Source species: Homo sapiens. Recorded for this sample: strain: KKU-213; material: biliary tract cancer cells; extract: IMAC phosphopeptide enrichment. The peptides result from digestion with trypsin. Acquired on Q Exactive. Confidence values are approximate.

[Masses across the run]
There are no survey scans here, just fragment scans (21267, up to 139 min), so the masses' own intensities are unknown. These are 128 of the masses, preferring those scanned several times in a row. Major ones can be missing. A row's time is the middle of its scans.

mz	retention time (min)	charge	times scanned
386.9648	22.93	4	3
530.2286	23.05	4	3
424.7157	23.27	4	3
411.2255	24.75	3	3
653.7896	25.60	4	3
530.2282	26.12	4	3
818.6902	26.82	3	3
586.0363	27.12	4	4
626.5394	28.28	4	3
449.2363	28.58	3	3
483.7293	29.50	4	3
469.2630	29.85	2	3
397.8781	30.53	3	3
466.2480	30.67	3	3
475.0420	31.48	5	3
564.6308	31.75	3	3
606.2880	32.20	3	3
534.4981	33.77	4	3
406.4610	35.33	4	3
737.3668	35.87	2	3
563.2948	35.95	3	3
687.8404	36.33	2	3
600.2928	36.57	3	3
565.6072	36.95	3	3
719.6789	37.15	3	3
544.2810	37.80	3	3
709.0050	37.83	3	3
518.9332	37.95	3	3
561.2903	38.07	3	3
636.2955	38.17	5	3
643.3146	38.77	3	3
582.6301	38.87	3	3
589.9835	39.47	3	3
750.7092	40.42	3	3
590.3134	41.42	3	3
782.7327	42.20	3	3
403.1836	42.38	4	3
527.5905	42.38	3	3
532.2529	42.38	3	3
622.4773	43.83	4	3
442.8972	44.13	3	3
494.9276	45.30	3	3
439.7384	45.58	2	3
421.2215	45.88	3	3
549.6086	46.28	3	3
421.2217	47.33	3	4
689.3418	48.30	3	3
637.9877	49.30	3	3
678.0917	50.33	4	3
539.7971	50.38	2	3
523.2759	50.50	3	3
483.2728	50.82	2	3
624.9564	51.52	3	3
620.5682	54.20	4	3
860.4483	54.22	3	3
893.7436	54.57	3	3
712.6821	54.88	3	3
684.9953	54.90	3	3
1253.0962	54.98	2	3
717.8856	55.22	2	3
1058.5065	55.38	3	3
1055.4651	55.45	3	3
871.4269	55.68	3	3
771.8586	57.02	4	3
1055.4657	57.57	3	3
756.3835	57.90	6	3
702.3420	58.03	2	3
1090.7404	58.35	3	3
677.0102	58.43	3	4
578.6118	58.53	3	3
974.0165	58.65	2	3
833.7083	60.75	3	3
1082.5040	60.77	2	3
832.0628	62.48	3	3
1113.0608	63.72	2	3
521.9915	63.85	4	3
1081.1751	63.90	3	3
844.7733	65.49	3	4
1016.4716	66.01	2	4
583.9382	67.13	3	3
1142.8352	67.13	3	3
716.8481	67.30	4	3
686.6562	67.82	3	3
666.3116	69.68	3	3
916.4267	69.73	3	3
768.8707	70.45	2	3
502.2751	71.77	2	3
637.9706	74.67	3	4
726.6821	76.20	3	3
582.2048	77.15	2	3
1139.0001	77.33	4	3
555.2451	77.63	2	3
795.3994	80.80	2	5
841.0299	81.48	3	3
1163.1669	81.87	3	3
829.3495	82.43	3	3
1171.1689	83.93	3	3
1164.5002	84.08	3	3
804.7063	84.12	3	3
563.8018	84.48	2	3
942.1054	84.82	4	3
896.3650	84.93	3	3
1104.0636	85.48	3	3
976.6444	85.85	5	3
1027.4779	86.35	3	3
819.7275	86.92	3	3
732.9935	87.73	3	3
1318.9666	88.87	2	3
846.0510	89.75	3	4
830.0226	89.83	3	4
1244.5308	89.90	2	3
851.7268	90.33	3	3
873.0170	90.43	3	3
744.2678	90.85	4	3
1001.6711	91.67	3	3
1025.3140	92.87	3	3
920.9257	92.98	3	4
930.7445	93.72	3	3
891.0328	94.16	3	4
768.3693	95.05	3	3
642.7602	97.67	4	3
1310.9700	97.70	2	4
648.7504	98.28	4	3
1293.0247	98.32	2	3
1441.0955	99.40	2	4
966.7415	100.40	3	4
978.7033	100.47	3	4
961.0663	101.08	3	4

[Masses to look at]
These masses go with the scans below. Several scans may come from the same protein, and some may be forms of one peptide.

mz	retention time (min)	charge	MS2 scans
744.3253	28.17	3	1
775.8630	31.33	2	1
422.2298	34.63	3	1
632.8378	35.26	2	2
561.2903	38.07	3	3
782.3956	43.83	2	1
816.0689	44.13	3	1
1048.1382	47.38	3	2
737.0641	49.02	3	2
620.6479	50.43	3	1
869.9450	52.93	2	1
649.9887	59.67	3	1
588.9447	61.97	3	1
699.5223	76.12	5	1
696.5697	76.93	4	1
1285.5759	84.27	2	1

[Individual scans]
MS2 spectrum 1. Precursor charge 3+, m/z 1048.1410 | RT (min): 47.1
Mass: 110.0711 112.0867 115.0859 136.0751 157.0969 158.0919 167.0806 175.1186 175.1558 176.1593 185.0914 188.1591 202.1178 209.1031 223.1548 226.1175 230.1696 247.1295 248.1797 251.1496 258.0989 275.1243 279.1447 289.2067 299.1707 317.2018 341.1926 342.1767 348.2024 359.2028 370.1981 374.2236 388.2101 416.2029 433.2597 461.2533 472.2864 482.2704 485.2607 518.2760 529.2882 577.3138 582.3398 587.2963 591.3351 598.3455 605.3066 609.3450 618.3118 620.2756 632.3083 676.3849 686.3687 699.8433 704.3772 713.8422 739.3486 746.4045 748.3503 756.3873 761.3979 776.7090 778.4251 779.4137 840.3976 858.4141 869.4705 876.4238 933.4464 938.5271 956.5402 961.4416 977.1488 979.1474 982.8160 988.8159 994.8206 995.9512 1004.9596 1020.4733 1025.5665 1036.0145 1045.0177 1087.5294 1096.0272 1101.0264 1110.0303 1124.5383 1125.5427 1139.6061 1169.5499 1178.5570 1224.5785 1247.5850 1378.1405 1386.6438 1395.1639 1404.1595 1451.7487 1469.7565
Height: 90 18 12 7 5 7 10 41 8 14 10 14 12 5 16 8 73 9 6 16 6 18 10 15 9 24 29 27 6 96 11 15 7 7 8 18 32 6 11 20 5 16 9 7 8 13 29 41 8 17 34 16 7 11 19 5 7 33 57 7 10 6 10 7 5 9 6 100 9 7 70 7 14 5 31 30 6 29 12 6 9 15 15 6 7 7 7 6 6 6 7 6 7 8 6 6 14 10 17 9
Peptide: [+229.1629]-SGSGSVGN[+0.9840]GS[+79.9663]S[+79.9663]RYSPSQNSPIHHIPSR
Match confidence: speculative
Next best: [+229.1629]-SGSGSVGNGSSRYS[+79.9663]PSQNS[+79.9663]PIHHIPSR via the M+1 peak (speculative); [+229.1629]-SGSGSVGNGS[+79.9663]SRYSPSQNS[+79.9663]PIHHIPSR via the M+1 peak (speculative); [+229.1629]-SGSGSVGNGSS[+79.9663]RYSPSQNS[+79.9663]PIHHIPSR via the M+1 peak (speculative)
From: Bcl-2-associated transcription factor 1 (BCLAF1, Q9NYF8)
Peak identities for the leading candidate: 110.0711 [imm H], 112.0867 [imm R-NH3], 136.0751 [imm Y], 157.0969 [internal-VG], 158.0919 [y1-NH3], 167.0806 [internal-SP-H2O], 175.1186 [y1], 185.0914 [internal-SP], 223.1548 [internal-IH-CO], 230.1696 [tag ion], 247.1295 [internal-HH-CO], 251.1496 [internal-IH], 275.1243 [internal-HH], 289.2067 [a1], 317.2018 [b1], 341.1926 [y3-H2O], 342.1767 [y3-NH3], 348.2024 [internal-PIH], 359.2028 [y3], 374.2236 [b2], 388.2101 [internal-IHH], 433.2597 [a3], 461.2533 [b3], 472.2864 [y4], 485.2607 [internal-PIHH], 518.2760 [b4], 577.3138 [a5], 587.2963 [b5-H2O], 591.3351 [y5-H2O], 598.3455 [internal-PIHHI], 605.3066 [b5], 609.3450 [y5], 676.3849 [a6], 686.3687 [b6-H2O], 704.3772 [b6], 746.4045 [y6], 761.3979 [b7], 858.4141 [b8-H2O], 876.4238 [b8], 933.4464 [b9], 938.5271 [y8-H2O], 956.5402 [y8], 1025.5665 [y9-H2O], 1139.6061 [y10-H2O], 1451.7487 [y13-H2O], 1469.7565 [y13]

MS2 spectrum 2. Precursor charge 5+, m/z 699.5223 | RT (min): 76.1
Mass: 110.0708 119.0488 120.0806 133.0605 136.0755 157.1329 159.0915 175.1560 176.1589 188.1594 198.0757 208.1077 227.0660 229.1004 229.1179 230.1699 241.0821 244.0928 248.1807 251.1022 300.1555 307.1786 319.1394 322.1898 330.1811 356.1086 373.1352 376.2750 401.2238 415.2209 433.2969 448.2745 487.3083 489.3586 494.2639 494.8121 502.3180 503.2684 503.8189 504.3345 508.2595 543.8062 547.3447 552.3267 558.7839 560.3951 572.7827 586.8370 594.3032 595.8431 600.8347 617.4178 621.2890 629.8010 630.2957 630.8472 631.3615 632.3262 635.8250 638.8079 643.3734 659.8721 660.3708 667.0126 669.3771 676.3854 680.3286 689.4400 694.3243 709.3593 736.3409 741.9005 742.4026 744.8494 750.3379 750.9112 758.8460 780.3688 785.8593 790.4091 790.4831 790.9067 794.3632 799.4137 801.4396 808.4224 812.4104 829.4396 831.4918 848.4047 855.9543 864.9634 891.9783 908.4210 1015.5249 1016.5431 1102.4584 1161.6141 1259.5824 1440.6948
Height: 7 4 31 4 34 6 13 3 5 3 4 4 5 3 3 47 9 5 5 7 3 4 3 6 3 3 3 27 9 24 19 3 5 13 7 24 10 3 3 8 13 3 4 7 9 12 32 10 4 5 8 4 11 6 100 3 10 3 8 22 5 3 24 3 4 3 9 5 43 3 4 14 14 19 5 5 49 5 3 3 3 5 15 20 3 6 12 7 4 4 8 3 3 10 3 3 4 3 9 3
Peptide: [+229.1629]-GRAEGEWEDQEALDYFS[+79.9663]DK[+229.1629]ES[+79.9663]GK[+229.1629]
Match confidence: tentative
Next best: [+229.1629]-GRAEGEWEDQEALDY[+79.9663]FSDK[+229.1629]ES[+79.9663]GK[+229.1629] (tentative)
From: Bcl-2-associated transcription factor 1 (BCLAF1, Q9NYF8)
Peak identities for the leading candidate: 120.0806 [imm F], 136.0755 [imm Y], 159.0915 [imm W], 229.1179 [internal-LD], 230.1699 [tag ion], 244.0928 [internal-DQ], 300.1555 [internal-ALD], 322.1898 [b4^2+], 373.1352 [internal-EDQ], 376.2750 [y1], 415.2209 [b6^2+], 433.2969 [y2], 487.3083 [internal-K[+229.1629]E], 494.8121 [y5-H3PO4^2+], 502.3180 [y3-H3PO4], 508.2595 [b7^2+], 543.8062 [y5^2+], 552.3267 [y6-H3PO4^2+], 572.7827 [b8^2+], 621.2890 [b9-H2O^2+], 630.2957 [b9^2+], 631.3615 [y4-H3PO4], 635.8250 [y7-H3PO4^2+], 643.3734 [b4], 694.3243 [b10^2+], 709.3593 [y8-H3PO4^2+], 750.3379 [b11-NH3^2+], 758.8460 [b11^2+], 785.8593 [b12-NH3^2+], 794.3632 [b12^2+], 801.4396 [a6], 812.4104 [b6-NH3], 829.4396 [b6], 848.4047 [y10-H3PO4^2+], 908.4210 [b14^2+], 1259.5824 [b9]

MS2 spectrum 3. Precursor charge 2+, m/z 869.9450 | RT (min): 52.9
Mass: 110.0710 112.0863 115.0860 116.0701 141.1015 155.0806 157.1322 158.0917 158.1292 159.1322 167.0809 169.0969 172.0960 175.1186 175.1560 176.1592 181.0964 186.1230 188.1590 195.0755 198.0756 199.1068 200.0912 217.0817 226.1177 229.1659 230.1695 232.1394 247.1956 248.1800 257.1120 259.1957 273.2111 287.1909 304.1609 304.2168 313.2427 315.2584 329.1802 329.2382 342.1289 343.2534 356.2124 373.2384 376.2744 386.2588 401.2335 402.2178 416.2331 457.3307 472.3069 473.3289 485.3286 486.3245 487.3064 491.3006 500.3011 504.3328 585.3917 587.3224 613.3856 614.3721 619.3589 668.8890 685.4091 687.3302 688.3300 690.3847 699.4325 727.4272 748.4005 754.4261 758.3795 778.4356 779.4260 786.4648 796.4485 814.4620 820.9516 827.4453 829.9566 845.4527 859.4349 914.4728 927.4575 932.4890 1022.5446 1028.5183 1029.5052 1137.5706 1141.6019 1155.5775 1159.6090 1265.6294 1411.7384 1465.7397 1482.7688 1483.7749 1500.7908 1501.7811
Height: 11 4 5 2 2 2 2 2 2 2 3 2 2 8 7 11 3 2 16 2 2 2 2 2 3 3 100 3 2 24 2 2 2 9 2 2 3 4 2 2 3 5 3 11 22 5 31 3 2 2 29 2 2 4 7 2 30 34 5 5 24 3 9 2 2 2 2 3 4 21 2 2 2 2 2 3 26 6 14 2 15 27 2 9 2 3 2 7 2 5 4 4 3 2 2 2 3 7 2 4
Peptide: [+229.1629]-GNVLNS[+79.9663]PEDQK[+229.1629]
Match confidence: firm
From: Fanconi anemia group M protein (FANCM, Q8IYD8)
Peak identities: 230.1695 [tag ion], 259.1957 [a1], 287.1909 [b1], 342.1289 [internal-PED], 373.2384 [a2], 376.2744 [y1], 401.2335 [b2], 472.3069 [a3], 486.3245 [y2-H2O], 487.3064 [y2-NH3], 500.3011 [b3], 504.3328 [y2], 585.3917 [a4], 613.3856 [b4], 619.3589 [y3], 699.4325 [a5], 727.4272 [b5], 748.4005 [y4], 796.4485 [b6-H3PO4], 820.9516 [p-H3PO4^2+], 827.4453 [y5-H2O], 845.4527 [y5], 914.4728 [y6-H3PO4], 1022.5446 [b8-H3PO4], 1028.5183 [y7-H3PO4], 1137.5706 [b9-H3PO4], 1141.6019 [y8-H3PO4], 1265.6294 [b10-H3PO4]

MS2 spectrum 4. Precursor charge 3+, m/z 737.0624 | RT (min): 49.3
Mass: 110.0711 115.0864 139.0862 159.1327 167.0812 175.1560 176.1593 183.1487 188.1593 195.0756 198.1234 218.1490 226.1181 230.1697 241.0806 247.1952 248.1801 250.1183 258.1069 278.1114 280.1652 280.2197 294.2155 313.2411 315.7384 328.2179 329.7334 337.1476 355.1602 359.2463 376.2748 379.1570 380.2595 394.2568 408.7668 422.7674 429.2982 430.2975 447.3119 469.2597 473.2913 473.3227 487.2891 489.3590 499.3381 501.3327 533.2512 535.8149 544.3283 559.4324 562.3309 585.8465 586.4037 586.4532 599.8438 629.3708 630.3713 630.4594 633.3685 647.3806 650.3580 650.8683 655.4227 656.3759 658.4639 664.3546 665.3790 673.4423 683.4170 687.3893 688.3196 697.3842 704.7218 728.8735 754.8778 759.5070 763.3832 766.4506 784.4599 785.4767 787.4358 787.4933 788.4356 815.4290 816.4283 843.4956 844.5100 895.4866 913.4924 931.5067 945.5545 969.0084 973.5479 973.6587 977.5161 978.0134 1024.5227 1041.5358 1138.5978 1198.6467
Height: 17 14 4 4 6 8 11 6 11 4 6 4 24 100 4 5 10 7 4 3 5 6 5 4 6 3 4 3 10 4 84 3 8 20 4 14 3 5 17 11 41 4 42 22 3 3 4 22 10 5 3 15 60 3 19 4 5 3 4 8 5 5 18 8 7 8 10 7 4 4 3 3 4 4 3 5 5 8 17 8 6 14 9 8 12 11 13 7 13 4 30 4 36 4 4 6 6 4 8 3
Peptide: [+229.1629]-K[+229.1629]AEGEPQEES[+79.9663]PLK[+229.1629]
Match confidence: firm
From: Bcl-2-associated transcription factor 1 (BCLAF1, Q9NYF8)
Peak identities: 230.1697 [tag ion], 258.1069 [internal-AEG], 294.2155 [b1^2+], 328.2179 [y4-H3PO4^2+], 329.7334 [b2^2+], 337.1476 [internal-EPQ-H2O], 355.1602 [internal-EPQ], 359.2463 [y1-NH3], 376.2748 [y1], 394.2568 [b3^2+], 422.7674 [b4^2+], 487.2891 [b5^2+], 489.3590 [y2], 535.8149 [b6^2+], 559.4324 [a1], 599.8438 [b7^2+], 658.4639 [b2], 759.5070 [a3]

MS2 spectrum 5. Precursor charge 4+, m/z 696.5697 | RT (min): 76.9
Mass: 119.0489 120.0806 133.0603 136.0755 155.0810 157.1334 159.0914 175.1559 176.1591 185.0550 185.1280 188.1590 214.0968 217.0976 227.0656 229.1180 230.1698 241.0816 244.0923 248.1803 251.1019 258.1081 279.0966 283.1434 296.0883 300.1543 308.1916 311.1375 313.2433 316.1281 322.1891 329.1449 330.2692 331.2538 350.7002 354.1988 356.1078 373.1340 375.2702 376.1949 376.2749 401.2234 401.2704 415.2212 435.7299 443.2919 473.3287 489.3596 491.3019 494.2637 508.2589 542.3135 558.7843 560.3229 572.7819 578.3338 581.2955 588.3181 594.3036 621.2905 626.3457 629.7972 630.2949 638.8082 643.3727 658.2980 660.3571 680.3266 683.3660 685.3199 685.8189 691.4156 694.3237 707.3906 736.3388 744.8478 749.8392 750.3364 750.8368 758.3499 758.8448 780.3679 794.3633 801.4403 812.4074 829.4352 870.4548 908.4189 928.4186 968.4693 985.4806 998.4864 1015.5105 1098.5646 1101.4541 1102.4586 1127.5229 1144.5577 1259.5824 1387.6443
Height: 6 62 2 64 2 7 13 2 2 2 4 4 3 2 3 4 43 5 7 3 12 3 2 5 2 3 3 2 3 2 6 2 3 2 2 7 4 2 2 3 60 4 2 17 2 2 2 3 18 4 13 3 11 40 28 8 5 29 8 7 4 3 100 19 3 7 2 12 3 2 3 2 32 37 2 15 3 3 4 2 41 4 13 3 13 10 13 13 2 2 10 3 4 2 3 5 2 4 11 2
Peptide: [+229.1629]-GRAEGEWEDQEALDYFS[+79.9663]DK[+229.1629]
Match confidence: firm
From: Bcl-2-associated transcription factor 1 (BCLAF1, Q9NYF8)
Peak identities: 120.0806 [imm F], 136.0755 [imm Y], 157.1334 [internal-AL-CO], 159.0914 [imm W], 185.1280 [internal-AL], 229.1180 [internal-LD], 230.1698 [tag ion], 244.0923 [internal-DQ], 251.1019 [internal-DY-CO], 258.1081 [internal-QE], 279.0966 [internal-DY], 283.1434 [internal-YF-CO], 300.1543 [internal-ALD], 311.1375 [internal-YF], 316.1281 [internal-EW], 322.1891 [b4^2+], 329.1449 [internal-QEA], 350.7002 [b5^2+], 354.1988 [y4-H3PO4^2+], 373.1340 [internal-EDQ], 376.2749 [y1], 415.2212 [b6^2+], 435.7299 [y5-H3PO4^2+], 443.2919 [b2], 491.3019 [y2], 508.2589 [b7^2+], 560.3229 [y3-H3PO4], 572.7819 [b8^2+], 621.2905 [b9-H2O^2+], 626.3457 [b4-NH3], 630.2949 [b9^2+], 643.3727 [b4], 658.2980 [y3], 683.3660 [b5-NH3], 685.3199 [b10-H2O^2+], 685.8189 [b10-H2O^2+ iso1], 694.3237 [b10^2+], 707.3906 [y4-H3PO4], 749.8392 [b11-H2O^2+], 750.3364 [b11-NH3^2+], 750.8368 [b11-NH3^2+ iso1], 758.8448 [b11^2+], 794.3633 [b12^2+], 801.4403 [a6], 812.4074 [b6-NH3], 829.4352 [b6], 870.4548 [y5-H3PO4], 908.4189 [b14^2+], 928.4186 [p^3+], 985.4806 [y6-H3PO4], 998.4864 [b7-NH3], 1015.5105 [b7], 1098.5646 [y7-H3PO4], 1127.5229 [b8-NH3], 1144.5577 [b8], 1259.5824 [b9], 1387.6443 [b10]

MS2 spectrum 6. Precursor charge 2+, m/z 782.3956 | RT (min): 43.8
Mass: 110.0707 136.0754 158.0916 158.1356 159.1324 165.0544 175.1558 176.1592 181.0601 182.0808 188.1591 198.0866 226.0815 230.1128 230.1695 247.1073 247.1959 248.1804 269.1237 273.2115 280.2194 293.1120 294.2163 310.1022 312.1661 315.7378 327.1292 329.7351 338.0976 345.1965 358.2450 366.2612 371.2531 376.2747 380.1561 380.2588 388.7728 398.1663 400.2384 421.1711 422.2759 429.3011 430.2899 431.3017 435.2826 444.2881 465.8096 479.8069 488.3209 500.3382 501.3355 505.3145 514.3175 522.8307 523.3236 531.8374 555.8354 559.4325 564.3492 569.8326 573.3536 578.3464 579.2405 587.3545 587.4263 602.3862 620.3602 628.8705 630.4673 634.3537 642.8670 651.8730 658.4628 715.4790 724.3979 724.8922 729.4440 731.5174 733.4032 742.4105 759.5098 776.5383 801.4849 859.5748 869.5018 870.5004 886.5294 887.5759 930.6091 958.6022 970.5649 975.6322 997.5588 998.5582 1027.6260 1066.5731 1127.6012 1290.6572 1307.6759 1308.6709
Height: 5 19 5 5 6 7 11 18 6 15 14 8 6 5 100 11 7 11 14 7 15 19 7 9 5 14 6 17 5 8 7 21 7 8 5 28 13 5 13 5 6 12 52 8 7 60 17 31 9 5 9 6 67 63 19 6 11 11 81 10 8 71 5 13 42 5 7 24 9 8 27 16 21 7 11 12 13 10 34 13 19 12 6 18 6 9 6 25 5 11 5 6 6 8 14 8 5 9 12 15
Peptide: [+229.1629]-K[+229.1629]ATQAS[+79.9663]QEY
Match confidence: firm
From: Histone H2AX (H2AX, P16104)
Peak identities: 136.0754 [imm Y], 182.0808 [y1], 230.1695 [tag ion], 293.1120 [y2-H2O], 421.1711 [y3-H2O], 435.2826 [b4-H2O^2+], 444.2881 [b4^2+], 479.8069 [b5^2+], 514.3175 [b6-H3PO4^2+], 559.4325 [a1], 578.3464 [b7-H3PO4^2+], 579.2405 [y5-H3PO4], 587.4263 [b1], 630.4673 [a2], 642.8670 [b8-H3PO4^2+], 658.4628 [b2], 731.5174 [a3], 733.4032 [p-H3PO4^2+], 759.5098 [b3], 859.5748 [a4], 887.5759 [b4], 930.6091 [a5], 958.6022 [b5], 1027.6260 [b6-H3PO4]

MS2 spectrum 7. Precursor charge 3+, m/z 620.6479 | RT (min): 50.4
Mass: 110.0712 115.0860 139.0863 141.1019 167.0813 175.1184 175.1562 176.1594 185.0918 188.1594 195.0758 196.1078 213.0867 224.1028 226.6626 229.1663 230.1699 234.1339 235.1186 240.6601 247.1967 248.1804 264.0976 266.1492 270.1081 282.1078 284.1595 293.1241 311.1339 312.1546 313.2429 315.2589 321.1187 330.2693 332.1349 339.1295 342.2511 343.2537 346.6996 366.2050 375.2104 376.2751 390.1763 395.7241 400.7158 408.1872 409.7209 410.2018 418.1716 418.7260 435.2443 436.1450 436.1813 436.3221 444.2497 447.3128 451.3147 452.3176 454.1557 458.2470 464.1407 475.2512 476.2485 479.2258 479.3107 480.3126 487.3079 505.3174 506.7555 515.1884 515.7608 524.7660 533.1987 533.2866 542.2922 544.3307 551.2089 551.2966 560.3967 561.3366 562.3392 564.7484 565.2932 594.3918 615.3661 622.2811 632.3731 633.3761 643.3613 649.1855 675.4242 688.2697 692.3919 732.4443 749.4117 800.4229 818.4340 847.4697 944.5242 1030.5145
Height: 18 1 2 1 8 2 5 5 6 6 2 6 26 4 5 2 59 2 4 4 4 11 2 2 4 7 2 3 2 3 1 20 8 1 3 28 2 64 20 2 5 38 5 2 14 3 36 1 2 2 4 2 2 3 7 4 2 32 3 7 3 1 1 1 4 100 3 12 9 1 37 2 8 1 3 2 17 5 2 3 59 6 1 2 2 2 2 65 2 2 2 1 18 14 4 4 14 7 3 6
Peptide: [+229.1629]-LHPDGS[+79.9663]PDVAGEK[+229.1629]
Match confidence: firm
From: Treslin (TICRR, Q7Z2Z1)
Peak identities: 110.0712 [imm H], 185.0918 [internal-PD-CO], 213.0867 [internal-PD], 230.1699 [tag ion], 235.1186 [internal-HP], 240.6601 [b2^2+], 270.1081 [internal-PDG], 312.1546 [internal-PDV], 315.2589 [a1], 343.2537 [b1], 346.6996 [b4^2+], 366.2050 [b5-H2O^2+], 375.2104 [b5^2+], 376.2751 [y1], 409.7209 [b6-H3PO4^2+], 452.3176 [a2], 458.2470 [b7-H3PO4^2+], 480.3126 [b2], 487.3079 [y2-H2O], 505.3174 [y2], 515.7608 [b8-H3PO4^2+], 544.3307 [y3-H2O], 562.3392 [y3], 564.7484 [b8^2+], 565.2932 [b9-H3PO4^2+], 615.3661 [y4-H2O], 633.3761 [y4], 649.1855 [internal-PDGS[+79.9663]PD], 692.3919 [b4], 732.4443 [y5], 749.4117 [b5], 818.4340 [b6-H3PO4], 847.4697 [y6], 944.5242 [y7], 1030.5145 [b8-H3PO4]

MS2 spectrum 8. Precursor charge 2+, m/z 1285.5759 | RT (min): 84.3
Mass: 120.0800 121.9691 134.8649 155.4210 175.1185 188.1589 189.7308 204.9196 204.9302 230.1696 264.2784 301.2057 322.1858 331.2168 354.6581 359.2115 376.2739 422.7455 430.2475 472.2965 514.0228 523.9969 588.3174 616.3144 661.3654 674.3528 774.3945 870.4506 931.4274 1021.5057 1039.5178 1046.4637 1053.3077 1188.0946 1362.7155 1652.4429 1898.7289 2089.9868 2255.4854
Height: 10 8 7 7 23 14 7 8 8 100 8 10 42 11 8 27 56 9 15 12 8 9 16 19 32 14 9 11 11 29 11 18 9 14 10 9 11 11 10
Against scan 5, the neutral mass is about 213.11 Da lighter. The peaks in common include scan 5's y1. Moved by the same mass: that scan's b6 to 616.3144 (b4 here), b8 to 931.4274 (b6 here), b9 to 1046.4637 (b7 here).
Peptide: [+229.1629]-AEGEWEDQEALDYFS[+79.9663]DK[+229.1629]
Match confidence: good
From: Bcl-2-associated transcription factor 1 (BCLAF1, Q9NYF8)
Peak identities: 120.0800 [imm F], 230.1696 [tag ion], 301.2057 [b1], 376.2739 [y1], 430.2475 [b2], 588.3174 [a4], 616.3144 [b4], 870.4506 [y5-H3PO4], 931.4274 [b6], 1046.4637 [b7]

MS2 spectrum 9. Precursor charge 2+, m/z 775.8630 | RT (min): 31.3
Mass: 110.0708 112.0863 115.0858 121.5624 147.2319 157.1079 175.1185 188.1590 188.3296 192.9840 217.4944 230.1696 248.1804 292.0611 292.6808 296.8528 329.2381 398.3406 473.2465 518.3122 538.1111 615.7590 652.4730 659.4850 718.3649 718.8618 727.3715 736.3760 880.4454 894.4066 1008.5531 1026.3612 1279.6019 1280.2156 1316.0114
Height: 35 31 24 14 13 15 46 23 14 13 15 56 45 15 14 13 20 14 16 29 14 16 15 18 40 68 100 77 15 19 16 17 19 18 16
Peptide: no confident match

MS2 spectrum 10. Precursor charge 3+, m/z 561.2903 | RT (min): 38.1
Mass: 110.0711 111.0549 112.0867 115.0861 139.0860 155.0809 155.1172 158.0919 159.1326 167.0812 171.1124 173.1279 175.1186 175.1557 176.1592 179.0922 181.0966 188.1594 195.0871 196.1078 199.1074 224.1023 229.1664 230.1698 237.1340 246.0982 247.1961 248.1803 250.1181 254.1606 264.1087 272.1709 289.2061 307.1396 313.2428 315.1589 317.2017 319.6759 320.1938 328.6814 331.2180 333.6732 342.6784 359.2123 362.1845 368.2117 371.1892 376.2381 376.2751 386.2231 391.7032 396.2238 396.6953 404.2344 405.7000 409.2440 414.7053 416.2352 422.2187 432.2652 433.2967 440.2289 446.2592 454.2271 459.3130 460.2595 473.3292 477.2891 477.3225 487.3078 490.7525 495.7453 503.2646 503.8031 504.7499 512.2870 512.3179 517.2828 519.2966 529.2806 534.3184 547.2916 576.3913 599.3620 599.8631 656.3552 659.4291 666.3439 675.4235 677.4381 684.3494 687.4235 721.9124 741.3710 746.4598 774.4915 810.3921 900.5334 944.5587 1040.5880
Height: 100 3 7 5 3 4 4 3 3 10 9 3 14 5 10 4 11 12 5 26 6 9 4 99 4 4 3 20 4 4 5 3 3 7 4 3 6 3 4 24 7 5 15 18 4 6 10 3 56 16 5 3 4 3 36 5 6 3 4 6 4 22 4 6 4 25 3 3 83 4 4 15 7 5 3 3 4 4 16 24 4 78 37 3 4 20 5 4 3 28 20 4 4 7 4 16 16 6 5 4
Peptide: [+229.1629]-ETSHGS[+79.9663]PTVTK[+229.1629]
Match confidence: firm
From: Nuclear receptor coactivator 7 (NCOA7, Q8NI08)
Peak identities: 110.0711 [imm H], 171.1124 [internal-PT-CO], 181.0966 [internal-PT-H2O], 195.0871 [internal-HG], 199.1074 [internal-PT], 230.1698 [tag ion], 331.2180 [a1], 333.6732 [b4-H2O^2+], 342.6784 [b4^2+], 359.2123 [b1], 362.1845 [b5-H2O^2+], 371.1892 [b5^2+], 376.2751 [y1], 405.7000 [b6-H3PO4^2+], 432.2652 [a2], 454.2271 [b7-H3PO4^2+], 459.3130 [y2-H2O], 460.2595 [b2], 477.3225 [y2], 490.7525 [y7-H2O^2+], 504.7499 [b8-H3PO4^2+], 519.2966 [a3], 529.2806 [b3-H2O], 547.2916 [b3], 576.3913 [y3], 656.3552 [a4], 659.4291 [y4-H2O], 666.3439 [b4-H2O], 677.4381 [y4], 684.3494 [b4], 741.3710 [b5], 774.4915 [y5], 810.3921 [b6-H3PO4], 900.5334 [y7-H3PO4]

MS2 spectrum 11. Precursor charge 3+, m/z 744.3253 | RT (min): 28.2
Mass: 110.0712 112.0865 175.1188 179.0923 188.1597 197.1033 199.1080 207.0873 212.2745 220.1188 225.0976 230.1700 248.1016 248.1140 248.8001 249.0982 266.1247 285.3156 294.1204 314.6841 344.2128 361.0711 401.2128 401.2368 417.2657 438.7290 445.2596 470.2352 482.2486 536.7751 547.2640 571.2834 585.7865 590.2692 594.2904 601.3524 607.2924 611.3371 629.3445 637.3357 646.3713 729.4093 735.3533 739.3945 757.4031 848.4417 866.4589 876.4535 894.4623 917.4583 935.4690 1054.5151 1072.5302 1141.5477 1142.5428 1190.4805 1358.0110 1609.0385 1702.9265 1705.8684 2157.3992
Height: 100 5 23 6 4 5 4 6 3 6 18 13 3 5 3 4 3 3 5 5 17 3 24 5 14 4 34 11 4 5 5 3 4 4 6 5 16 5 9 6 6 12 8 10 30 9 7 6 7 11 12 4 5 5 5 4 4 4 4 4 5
Peptide: [+229.1629]-NTPSQHS[+79.9663]HSIQHS[+79.9663]PER
Match confidence: firm
From: Bcl-2-associated transcription factor 1 (BCLAF1, Q9NYF8)
Peak identities: 110.0712 [imm H], 112.0865 [imm R-NH3], 175.1188 [y1], 197.1033 [internal-HS-CO], 199.1080 [internal-TP], 207.0873 [internal-HS-H2O], 225.0976 [internal-HS], 230.1700 [tag ion], 266.1247 [internal-QH], 344.2128 [b1], 401.2128 [y3], 417.2657 [a2], 438.7290 [b6-H2O^2+], 445.2596 [b2], 470.2352 [y4-H3PO4], 482.2486 [b7-H3PO4^2+], 594.2904 [b9-H3PO4^2+], 601.3524 [a4], 607.2924 [y5-H3PO4], 611.3371 [b4-H2O], 629.3445 [b4], 729.4093 [a5], 735.3533 [y6-H3PO4], 739.3945 [b5-H2O], 757.4031 [b5], 848.4417 [y7-H3PO4], 876.4535 [b6-H2O], 894.4623 [b6], 935.4690 [y8-H3PO4], 1072.5302 [y9-H3PO4]

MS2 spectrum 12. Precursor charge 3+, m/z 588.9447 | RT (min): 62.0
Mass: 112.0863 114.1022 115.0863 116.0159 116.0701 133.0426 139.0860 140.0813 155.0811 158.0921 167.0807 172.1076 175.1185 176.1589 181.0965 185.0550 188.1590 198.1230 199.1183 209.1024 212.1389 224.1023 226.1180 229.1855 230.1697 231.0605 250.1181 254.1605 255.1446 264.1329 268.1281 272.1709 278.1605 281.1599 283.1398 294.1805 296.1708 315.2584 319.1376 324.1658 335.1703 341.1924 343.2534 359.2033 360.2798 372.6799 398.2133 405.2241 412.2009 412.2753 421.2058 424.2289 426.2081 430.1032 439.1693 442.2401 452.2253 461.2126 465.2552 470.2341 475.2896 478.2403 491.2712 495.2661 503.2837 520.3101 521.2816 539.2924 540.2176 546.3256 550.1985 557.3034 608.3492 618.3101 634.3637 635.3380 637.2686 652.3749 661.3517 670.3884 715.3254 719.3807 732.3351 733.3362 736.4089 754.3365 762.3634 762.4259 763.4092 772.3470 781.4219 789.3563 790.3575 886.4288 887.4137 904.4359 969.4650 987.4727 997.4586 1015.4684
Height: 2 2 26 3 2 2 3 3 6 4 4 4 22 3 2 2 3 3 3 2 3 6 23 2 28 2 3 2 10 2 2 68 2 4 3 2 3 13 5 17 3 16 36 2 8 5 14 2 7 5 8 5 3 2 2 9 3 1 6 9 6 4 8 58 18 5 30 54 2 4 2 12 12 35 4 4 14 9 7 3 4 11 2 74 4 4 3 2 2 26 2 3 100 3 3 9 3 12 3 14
Peptide: [+229.1629]-LC[+57.0215]DDGPQLPTS[+79.9663]PR
Match confidence: firm
From: Vinexin (SORBS3, O60504)
Peak identities: 112.0863 [imm R-NH3], 133.0426 [imm C(cam)], 155.0811 [internal-GP], 158.0921 [y1-NH3], 175.1185 [y1], 198.1230 [internal-PQ-CO], 226.1180 [internal-PQ], 230.1697 [tag ion], 231.0605 [internal-DD], 254.1605 [y2-H2O], 255.1446 [y2-NH3], 272.1709 [y2], 283.1398 [internal-GPQ], 315.2584 [a1], 319.1376 [y5^2+], 341.1924 [y3-H3PO4], 343.2534 [b1], 439.1693 [y3], 442.2401 [y4-H3PO4], 475.2896 [a2], 503.2837 [b2], 539.2924 [y5-H3PO4], 540.2176 [y4], 618.3101 [b3], 637.2686 [y5], 652.3749 [y6-H3PO4], 715.3254 [b4-H2O], 732.3351 [y6-H2O], 733.3362 [b4], 762.3634 [a5], 772.3470 [b5-H2O], 790.3575 [b5], 887.4137 [b6], 987.4727 [a7], 997.4586 [b7-H2O], 1015.4684 [b7]

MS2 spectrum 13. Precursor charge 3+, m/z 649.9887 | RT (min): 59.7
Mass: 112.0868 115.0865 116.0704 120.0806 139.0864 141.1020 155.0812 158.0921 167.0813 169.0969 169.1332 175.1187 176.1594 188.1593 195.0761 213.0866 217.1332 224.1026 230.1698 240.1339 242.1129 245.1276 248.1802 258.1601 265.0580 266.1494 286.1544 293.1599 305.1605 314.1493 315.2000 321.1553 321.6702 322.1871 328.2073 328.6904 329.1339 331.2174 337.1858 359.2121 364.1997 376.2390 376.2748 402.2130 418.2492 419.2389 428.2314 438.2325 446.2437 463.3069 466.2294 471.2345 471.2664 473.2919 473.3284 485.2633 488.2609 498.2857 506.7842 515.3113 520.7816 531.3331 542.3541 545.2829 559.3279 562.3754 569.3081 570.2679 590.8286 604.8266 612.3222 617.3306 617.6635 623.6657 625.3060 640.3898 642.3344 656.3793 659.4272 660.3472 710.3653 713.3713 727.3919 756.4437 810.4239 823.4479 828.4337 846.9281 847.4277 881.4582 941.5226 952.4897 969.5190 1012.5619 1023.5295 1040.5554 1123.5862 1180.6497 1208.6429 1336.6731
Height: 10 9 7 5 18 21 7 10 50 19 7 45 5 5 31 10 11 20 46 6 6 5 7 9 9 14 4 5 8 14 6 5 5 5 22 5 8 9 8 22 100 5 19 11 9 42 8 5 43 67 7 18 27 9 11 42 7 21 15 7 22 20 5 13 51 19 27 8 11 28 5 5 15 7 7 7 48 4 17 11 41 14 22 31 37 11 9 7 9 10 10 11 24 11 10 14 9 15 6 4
Peptide: [+229.1629]-ERPDLEAPAPGS[+79.9663]PFR
Match confidence: firm
From: Kinesin-like protein KIF13B (KIF13B, Q9NQT8)
Peak identities: 112.0868 [imm R-NH3], 120.0806 [imm F], 141.1020 [internal-AP-CO], 155.0812 [internal-PG], 158.0921 [y1-NH3], 169.0969 [internal-AP], 175.1187 [y1], 213.0866 [internal-PD], 217.1332 [internal-PF-CO], 230.1698 [tag ion], 240.1339 [internal-APA], 245.1276 [internal-PF], 258.1601 [b2^2+], 265.0580 [internal-S[+79.9663]P], 266.1494 [internal-PAP], 305.1605 [y2-NH3], 321.6702 [y6-H3PO4^2+], 322.1871 [y2], 331.2174 [a1], 337.1858 [internal-APAP], 359.2121 [b1], 364.1997 [b4^2+], 402.2130 [y3-NH3], 419.2389 [y3], 485.2633 [b6^2+], 488.2609 [y4-H3PO4], 498.2857 [b2-NH3], 515.3113 [b2], 520.7816 [b7^2+], 545.2829 [y5-H3PO4], 569.3081 [b8^2+], 604.8266 [b9^2+], 617.3306 [p-H3PO4^3+], 642.3344 [y6-H3PO4], 710.3653 [b4-NH3], 713.3713 [y7-H3PO4], 727.3919 [b4], 810.4239 [y8-H3PO4], 823.4479 [b5-NH3], 881.4582 [y9-H3PO4], 941.5226 [a6], 952.4897 [b6-NH3], 969.5190 [b6], 1012.5619 [a7], 1023.5295 [b7-NH3], 1040.5554 [b7], 1123.5862 [y11-H3PO4], 1180.6497 [a9], 1208.6429 [b9]

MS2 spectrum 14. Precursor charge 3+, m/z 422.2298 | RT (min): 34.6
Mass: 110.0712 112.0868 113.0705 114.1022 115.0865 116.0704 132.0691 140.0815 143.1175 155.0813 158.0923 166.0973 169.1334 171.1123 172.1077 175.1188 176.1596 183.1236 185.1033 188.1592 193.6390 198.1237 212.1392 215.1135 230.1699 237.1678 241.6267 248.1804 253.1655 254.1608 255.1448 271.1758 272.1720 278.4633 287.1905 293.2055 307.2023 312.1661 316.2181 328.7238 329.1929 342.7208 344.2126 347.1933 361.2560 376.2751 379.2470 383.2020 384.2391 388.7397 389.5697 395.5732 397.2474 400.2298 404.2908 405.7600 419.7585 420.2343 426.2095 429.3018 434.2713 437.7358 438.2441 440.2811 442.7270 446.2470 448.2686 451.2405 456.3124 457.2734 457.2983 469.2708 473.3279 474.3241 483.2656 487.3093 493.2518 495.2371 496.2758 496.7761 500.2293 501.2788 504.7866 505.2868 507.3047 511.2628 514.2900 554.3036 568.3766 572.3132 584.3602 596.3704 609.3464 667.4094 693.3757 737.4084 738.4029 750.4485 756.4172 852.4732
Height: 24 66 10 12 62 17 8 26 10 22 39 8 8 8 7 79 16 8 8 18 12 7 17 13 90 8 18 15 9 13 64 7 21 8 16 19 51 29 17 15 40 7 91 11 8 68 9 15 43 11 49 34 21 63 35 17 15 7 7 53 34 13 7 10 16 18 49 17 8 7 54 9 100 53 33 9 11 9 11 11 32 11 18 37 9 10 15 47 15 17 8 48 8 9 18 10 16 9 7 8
Peptide: [+229.1629]-GGLRAT[+79.9663]AGPR
Match confidence: firm
From: Liprin-beta-2 (PPFIBP2, Q8ND30)
Peak identities: 112.0868 [imm R-NH3], 158.0923 [y1-NH3], 175.1188 [y1], 230.1699 [tag ion], 254.1608 [y2-H2O], 255.1448 [y2-NH3], 272.1720 [y2], 287.1905 [b1], 307.2023 [b4^2+], 312.1661 [y3-NH3], 316.2181 [a2], 329.1929 [y3], 342.7208 [b5^2+], 344.2126 [b2], 383.2020 [y4-NH3], 384.2391 [b6-H3PO4^2+], 389.5697 [p-H3PO4^3+], 400.2298 [y4], 419.7585 [b7-H3PO4^2+], 429.3018 [a3], 448.2686 [b8-H3PO4^2+], 457.2983 [b3], 483.2656 [y5-H3PO4], 554.3036 [y6-H3PO4], 596.3704 [b4-NH3], 667.4094 [b5-NH3]

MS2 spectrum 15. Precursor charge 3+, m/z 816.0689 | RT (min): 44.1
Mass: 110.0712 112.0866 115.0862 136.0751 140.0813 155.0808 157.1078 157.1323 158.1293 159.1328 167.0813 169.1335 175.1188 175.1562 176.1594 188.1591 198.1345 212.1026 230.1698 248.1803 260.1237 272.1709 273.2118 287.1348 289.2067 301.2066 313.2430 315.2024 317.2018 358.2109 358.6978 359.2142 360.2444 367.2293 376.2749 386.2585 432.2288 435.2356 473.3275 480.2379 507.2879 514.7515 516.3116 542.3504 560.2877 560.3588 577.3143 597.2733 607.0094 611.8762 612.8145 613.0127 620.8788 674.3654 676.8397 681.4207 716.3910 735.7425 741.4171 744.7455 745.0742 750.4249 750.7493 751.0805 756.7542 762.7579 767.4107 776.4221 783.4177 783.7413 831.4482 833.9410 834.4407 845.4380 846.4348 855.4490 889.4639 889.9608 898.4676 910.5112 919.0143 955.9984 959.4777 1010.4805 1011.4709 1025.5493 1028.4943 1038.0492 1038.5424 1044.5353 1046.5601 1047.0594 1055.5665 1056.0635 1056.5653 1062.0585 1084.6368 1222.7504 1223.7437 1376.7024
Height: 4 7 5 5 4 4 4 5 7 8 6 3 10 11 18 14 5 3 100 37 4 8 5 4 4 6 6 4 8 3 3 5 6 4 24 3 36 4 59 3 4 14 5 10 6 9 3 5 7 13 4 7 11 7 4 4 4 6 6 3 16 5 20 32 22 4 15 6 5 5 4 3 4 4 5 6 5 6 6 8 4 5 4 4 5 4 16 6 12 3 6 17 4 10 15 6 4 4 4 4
Peptide: [+229.1629]-SDQRENS[+79.9663]PVQSIRS[+79.9663]PK[+229.1629]
Match confidence: tentative
Next best: [+229.1629]-SDQRENS[+79.9663]PVQS[+79.9663]IRSPK[+229.1629] (tentative)
From: Treslin (TICRR, Q7Z2Z1)
Peak identities for the leading candidate: 112.0866 [imm R-NH3], 230.1698 [tag ion], 289.2067 [a1], 317.2018 [b1], 358.6978 [b4^2+], 376.2749 [y1], 432.2288 [b2], 473.3275 [y2], 480.2379 [b6^2+], 514.7515 [b7-H3PO4^2+], 542.3504 [y3-H3PO4], 560.2877 [b3], 611.8762 [y9-H3PO4^2+], 612.8145 [b9-H3PO4^2+], 676.8397 [b10-H3PO4^2+], 716.3910 [b4], 845.4380 [b5], 959.4777 [b6], 1028.4943 [b7-H3PO4], 1222.7504 [y9-H3PO4], 1223.7437 [y9-H3PO4 iso1]

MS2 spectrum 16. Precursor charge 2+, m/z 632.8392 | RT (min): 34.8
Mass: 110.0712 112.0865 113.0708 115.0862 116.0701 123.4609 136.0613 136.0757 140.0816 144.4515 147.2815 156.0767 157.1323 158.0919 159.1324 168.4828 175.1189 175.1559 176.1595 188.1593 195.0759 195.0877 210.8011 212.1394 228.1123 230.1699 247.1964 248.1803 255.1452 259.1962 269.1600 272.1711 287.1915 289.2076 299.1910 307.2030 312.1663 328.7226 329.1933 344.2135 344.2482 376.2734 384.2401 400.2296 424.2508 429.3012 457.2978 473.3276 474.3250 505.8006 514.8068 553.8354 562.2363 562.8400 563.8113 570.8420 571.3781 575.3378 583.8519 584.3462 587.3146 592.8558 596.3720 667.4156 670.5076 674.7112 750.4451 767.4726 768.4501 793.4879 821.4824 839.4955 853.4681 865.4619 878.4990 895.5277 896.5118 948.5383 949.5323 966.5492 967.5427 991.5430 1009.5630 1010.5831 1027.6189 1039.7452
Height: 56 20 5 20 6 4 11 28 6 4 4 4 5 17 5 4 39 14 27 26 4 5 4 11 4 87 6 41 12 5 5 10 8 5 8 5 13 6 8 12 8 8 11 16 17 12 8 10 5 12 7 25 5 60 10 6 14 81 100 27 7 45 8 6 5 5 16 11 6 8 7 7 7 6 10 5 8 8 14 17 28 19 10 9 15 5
Same neutral mass as scan 14, at another charge and at about the same time. Recurring here: that scan's b1, b2, b3, y1, y2, y3 and y4.
Peptide: [+229.1629]-GGLRAT[+79.9663]AGPR
Match confidence: firm
From: Liprin-beta-2 (PPFIBP2, Q8ND30)
Peak identities: 112.0865 [imm R-NH3], 158.0919 [y1-NH3], 175.1189 [y1], 230.1699 [tag ion], 255.1452 [y2-NH3], 259.1962 [a1], 272.1711 [y2], 287.1915 [b1], 312.1663 [y3-NH3], 329.1933 [y3], 344.2135 [b2], 384.2401 [b6-H3PO4^2+], 400.2296 [y4], 429.3012 [a3], 457.2978 [b3], 583.8519 [p-H3PO4^2+], 596.3720 [b4-NH3], 667.4156 [b5-NH3], 767.4726 [b6-H3PO4], 895.5277 [b8-H3PO4]

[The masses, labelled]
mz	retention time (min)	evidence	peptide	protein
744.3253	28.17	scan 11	[+229.1629]-NTPSQHS[+79.9663]HSIQHS[+79.9663]PER	BCLAF1
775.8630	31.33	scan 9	unknown	-
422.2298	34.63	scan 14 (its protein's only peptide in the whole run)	[+229.1629]-GGLRAT[+79.9663]AGPR	PPFIBP2 (rests on one peptide)
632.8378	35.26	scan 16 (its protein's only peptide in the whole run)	[+229.1629]-GGLRAT[+79.9663]AGPR	PPFIBP2 (rests on one peptide)
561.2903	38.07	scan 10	[+229.1629]-ETSHGS[+79.9663]PTVTK[+229.1629]	NCOA7
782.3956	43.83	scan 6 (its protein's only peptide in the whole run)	[+229.1629]-K[+229.1629]ATQAS[+79.9663]QEY	H2AX (rests on one peptide)
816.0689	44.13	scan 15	[+229.1629]-SDQRENS[+79.9663]PVQSIRS[+79.9663]PK[+229.1629] (site uncertain)	TICRR
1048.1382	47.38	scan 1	[+229.1629]-SGSGSVGN[+0.9840]GS[+79.9663]S[+79.9663]RYSPSQNSPIHHIPSR (modification uncertain)	BCLAF1
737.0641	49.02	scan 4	[+229.1629]-K[+229.1629]AEGEPQEES[+79.9663]PLK[+229.1629]	BCLAF1
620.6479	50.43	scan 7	[+229.1629]-LHPDGS[+79.9663]PDVAGEK[+229.1629]	TICRR
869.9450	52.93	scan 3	[+229.1629]-GNVLNS[+79.9663]PEDQK[+229.1629]	FANCM
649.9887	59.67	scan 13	[+229.1629]-ERPDLEAPAPGS[+79.9663]PFR	KIF13B
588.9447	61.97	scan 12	[+229.1629]-LC[+57.0215]DDGPQLPTS[+79.9663]PR	SORBS3
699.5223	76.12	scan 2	[+229.1629]-GRAEGEWEDQEALDYFS[+79.9663]DK[+229.1629]ES[+79.9663]GK[+229.1629] (site uncertain)	BCLAF1
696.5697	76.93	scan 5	[+229.1629]-GRAEGEWEDQEALDYFS[+79.9663]DK[+229.1629]	BCLAF1
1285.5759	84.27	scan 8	[+229.1629]-AEGEWEDQEALDYFS[+79.9663]DK[+229.1629]	BCLAF1

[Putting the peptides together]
- Scans 1, 2, 4, 5, 8 and 11: 6 peptides of Bcl-2-associated transcription factor 1 (BCLAF1, Q9NYF8). These scans cover residues 168-180, 256-298 and 369-391 of its 920 residues.
- Scans 7 and 15: 2 peptides of Treslin (TICRR, Q7Z2Z1). These scans cover residues 594-606 and 1051-1066 of its 1910 residues.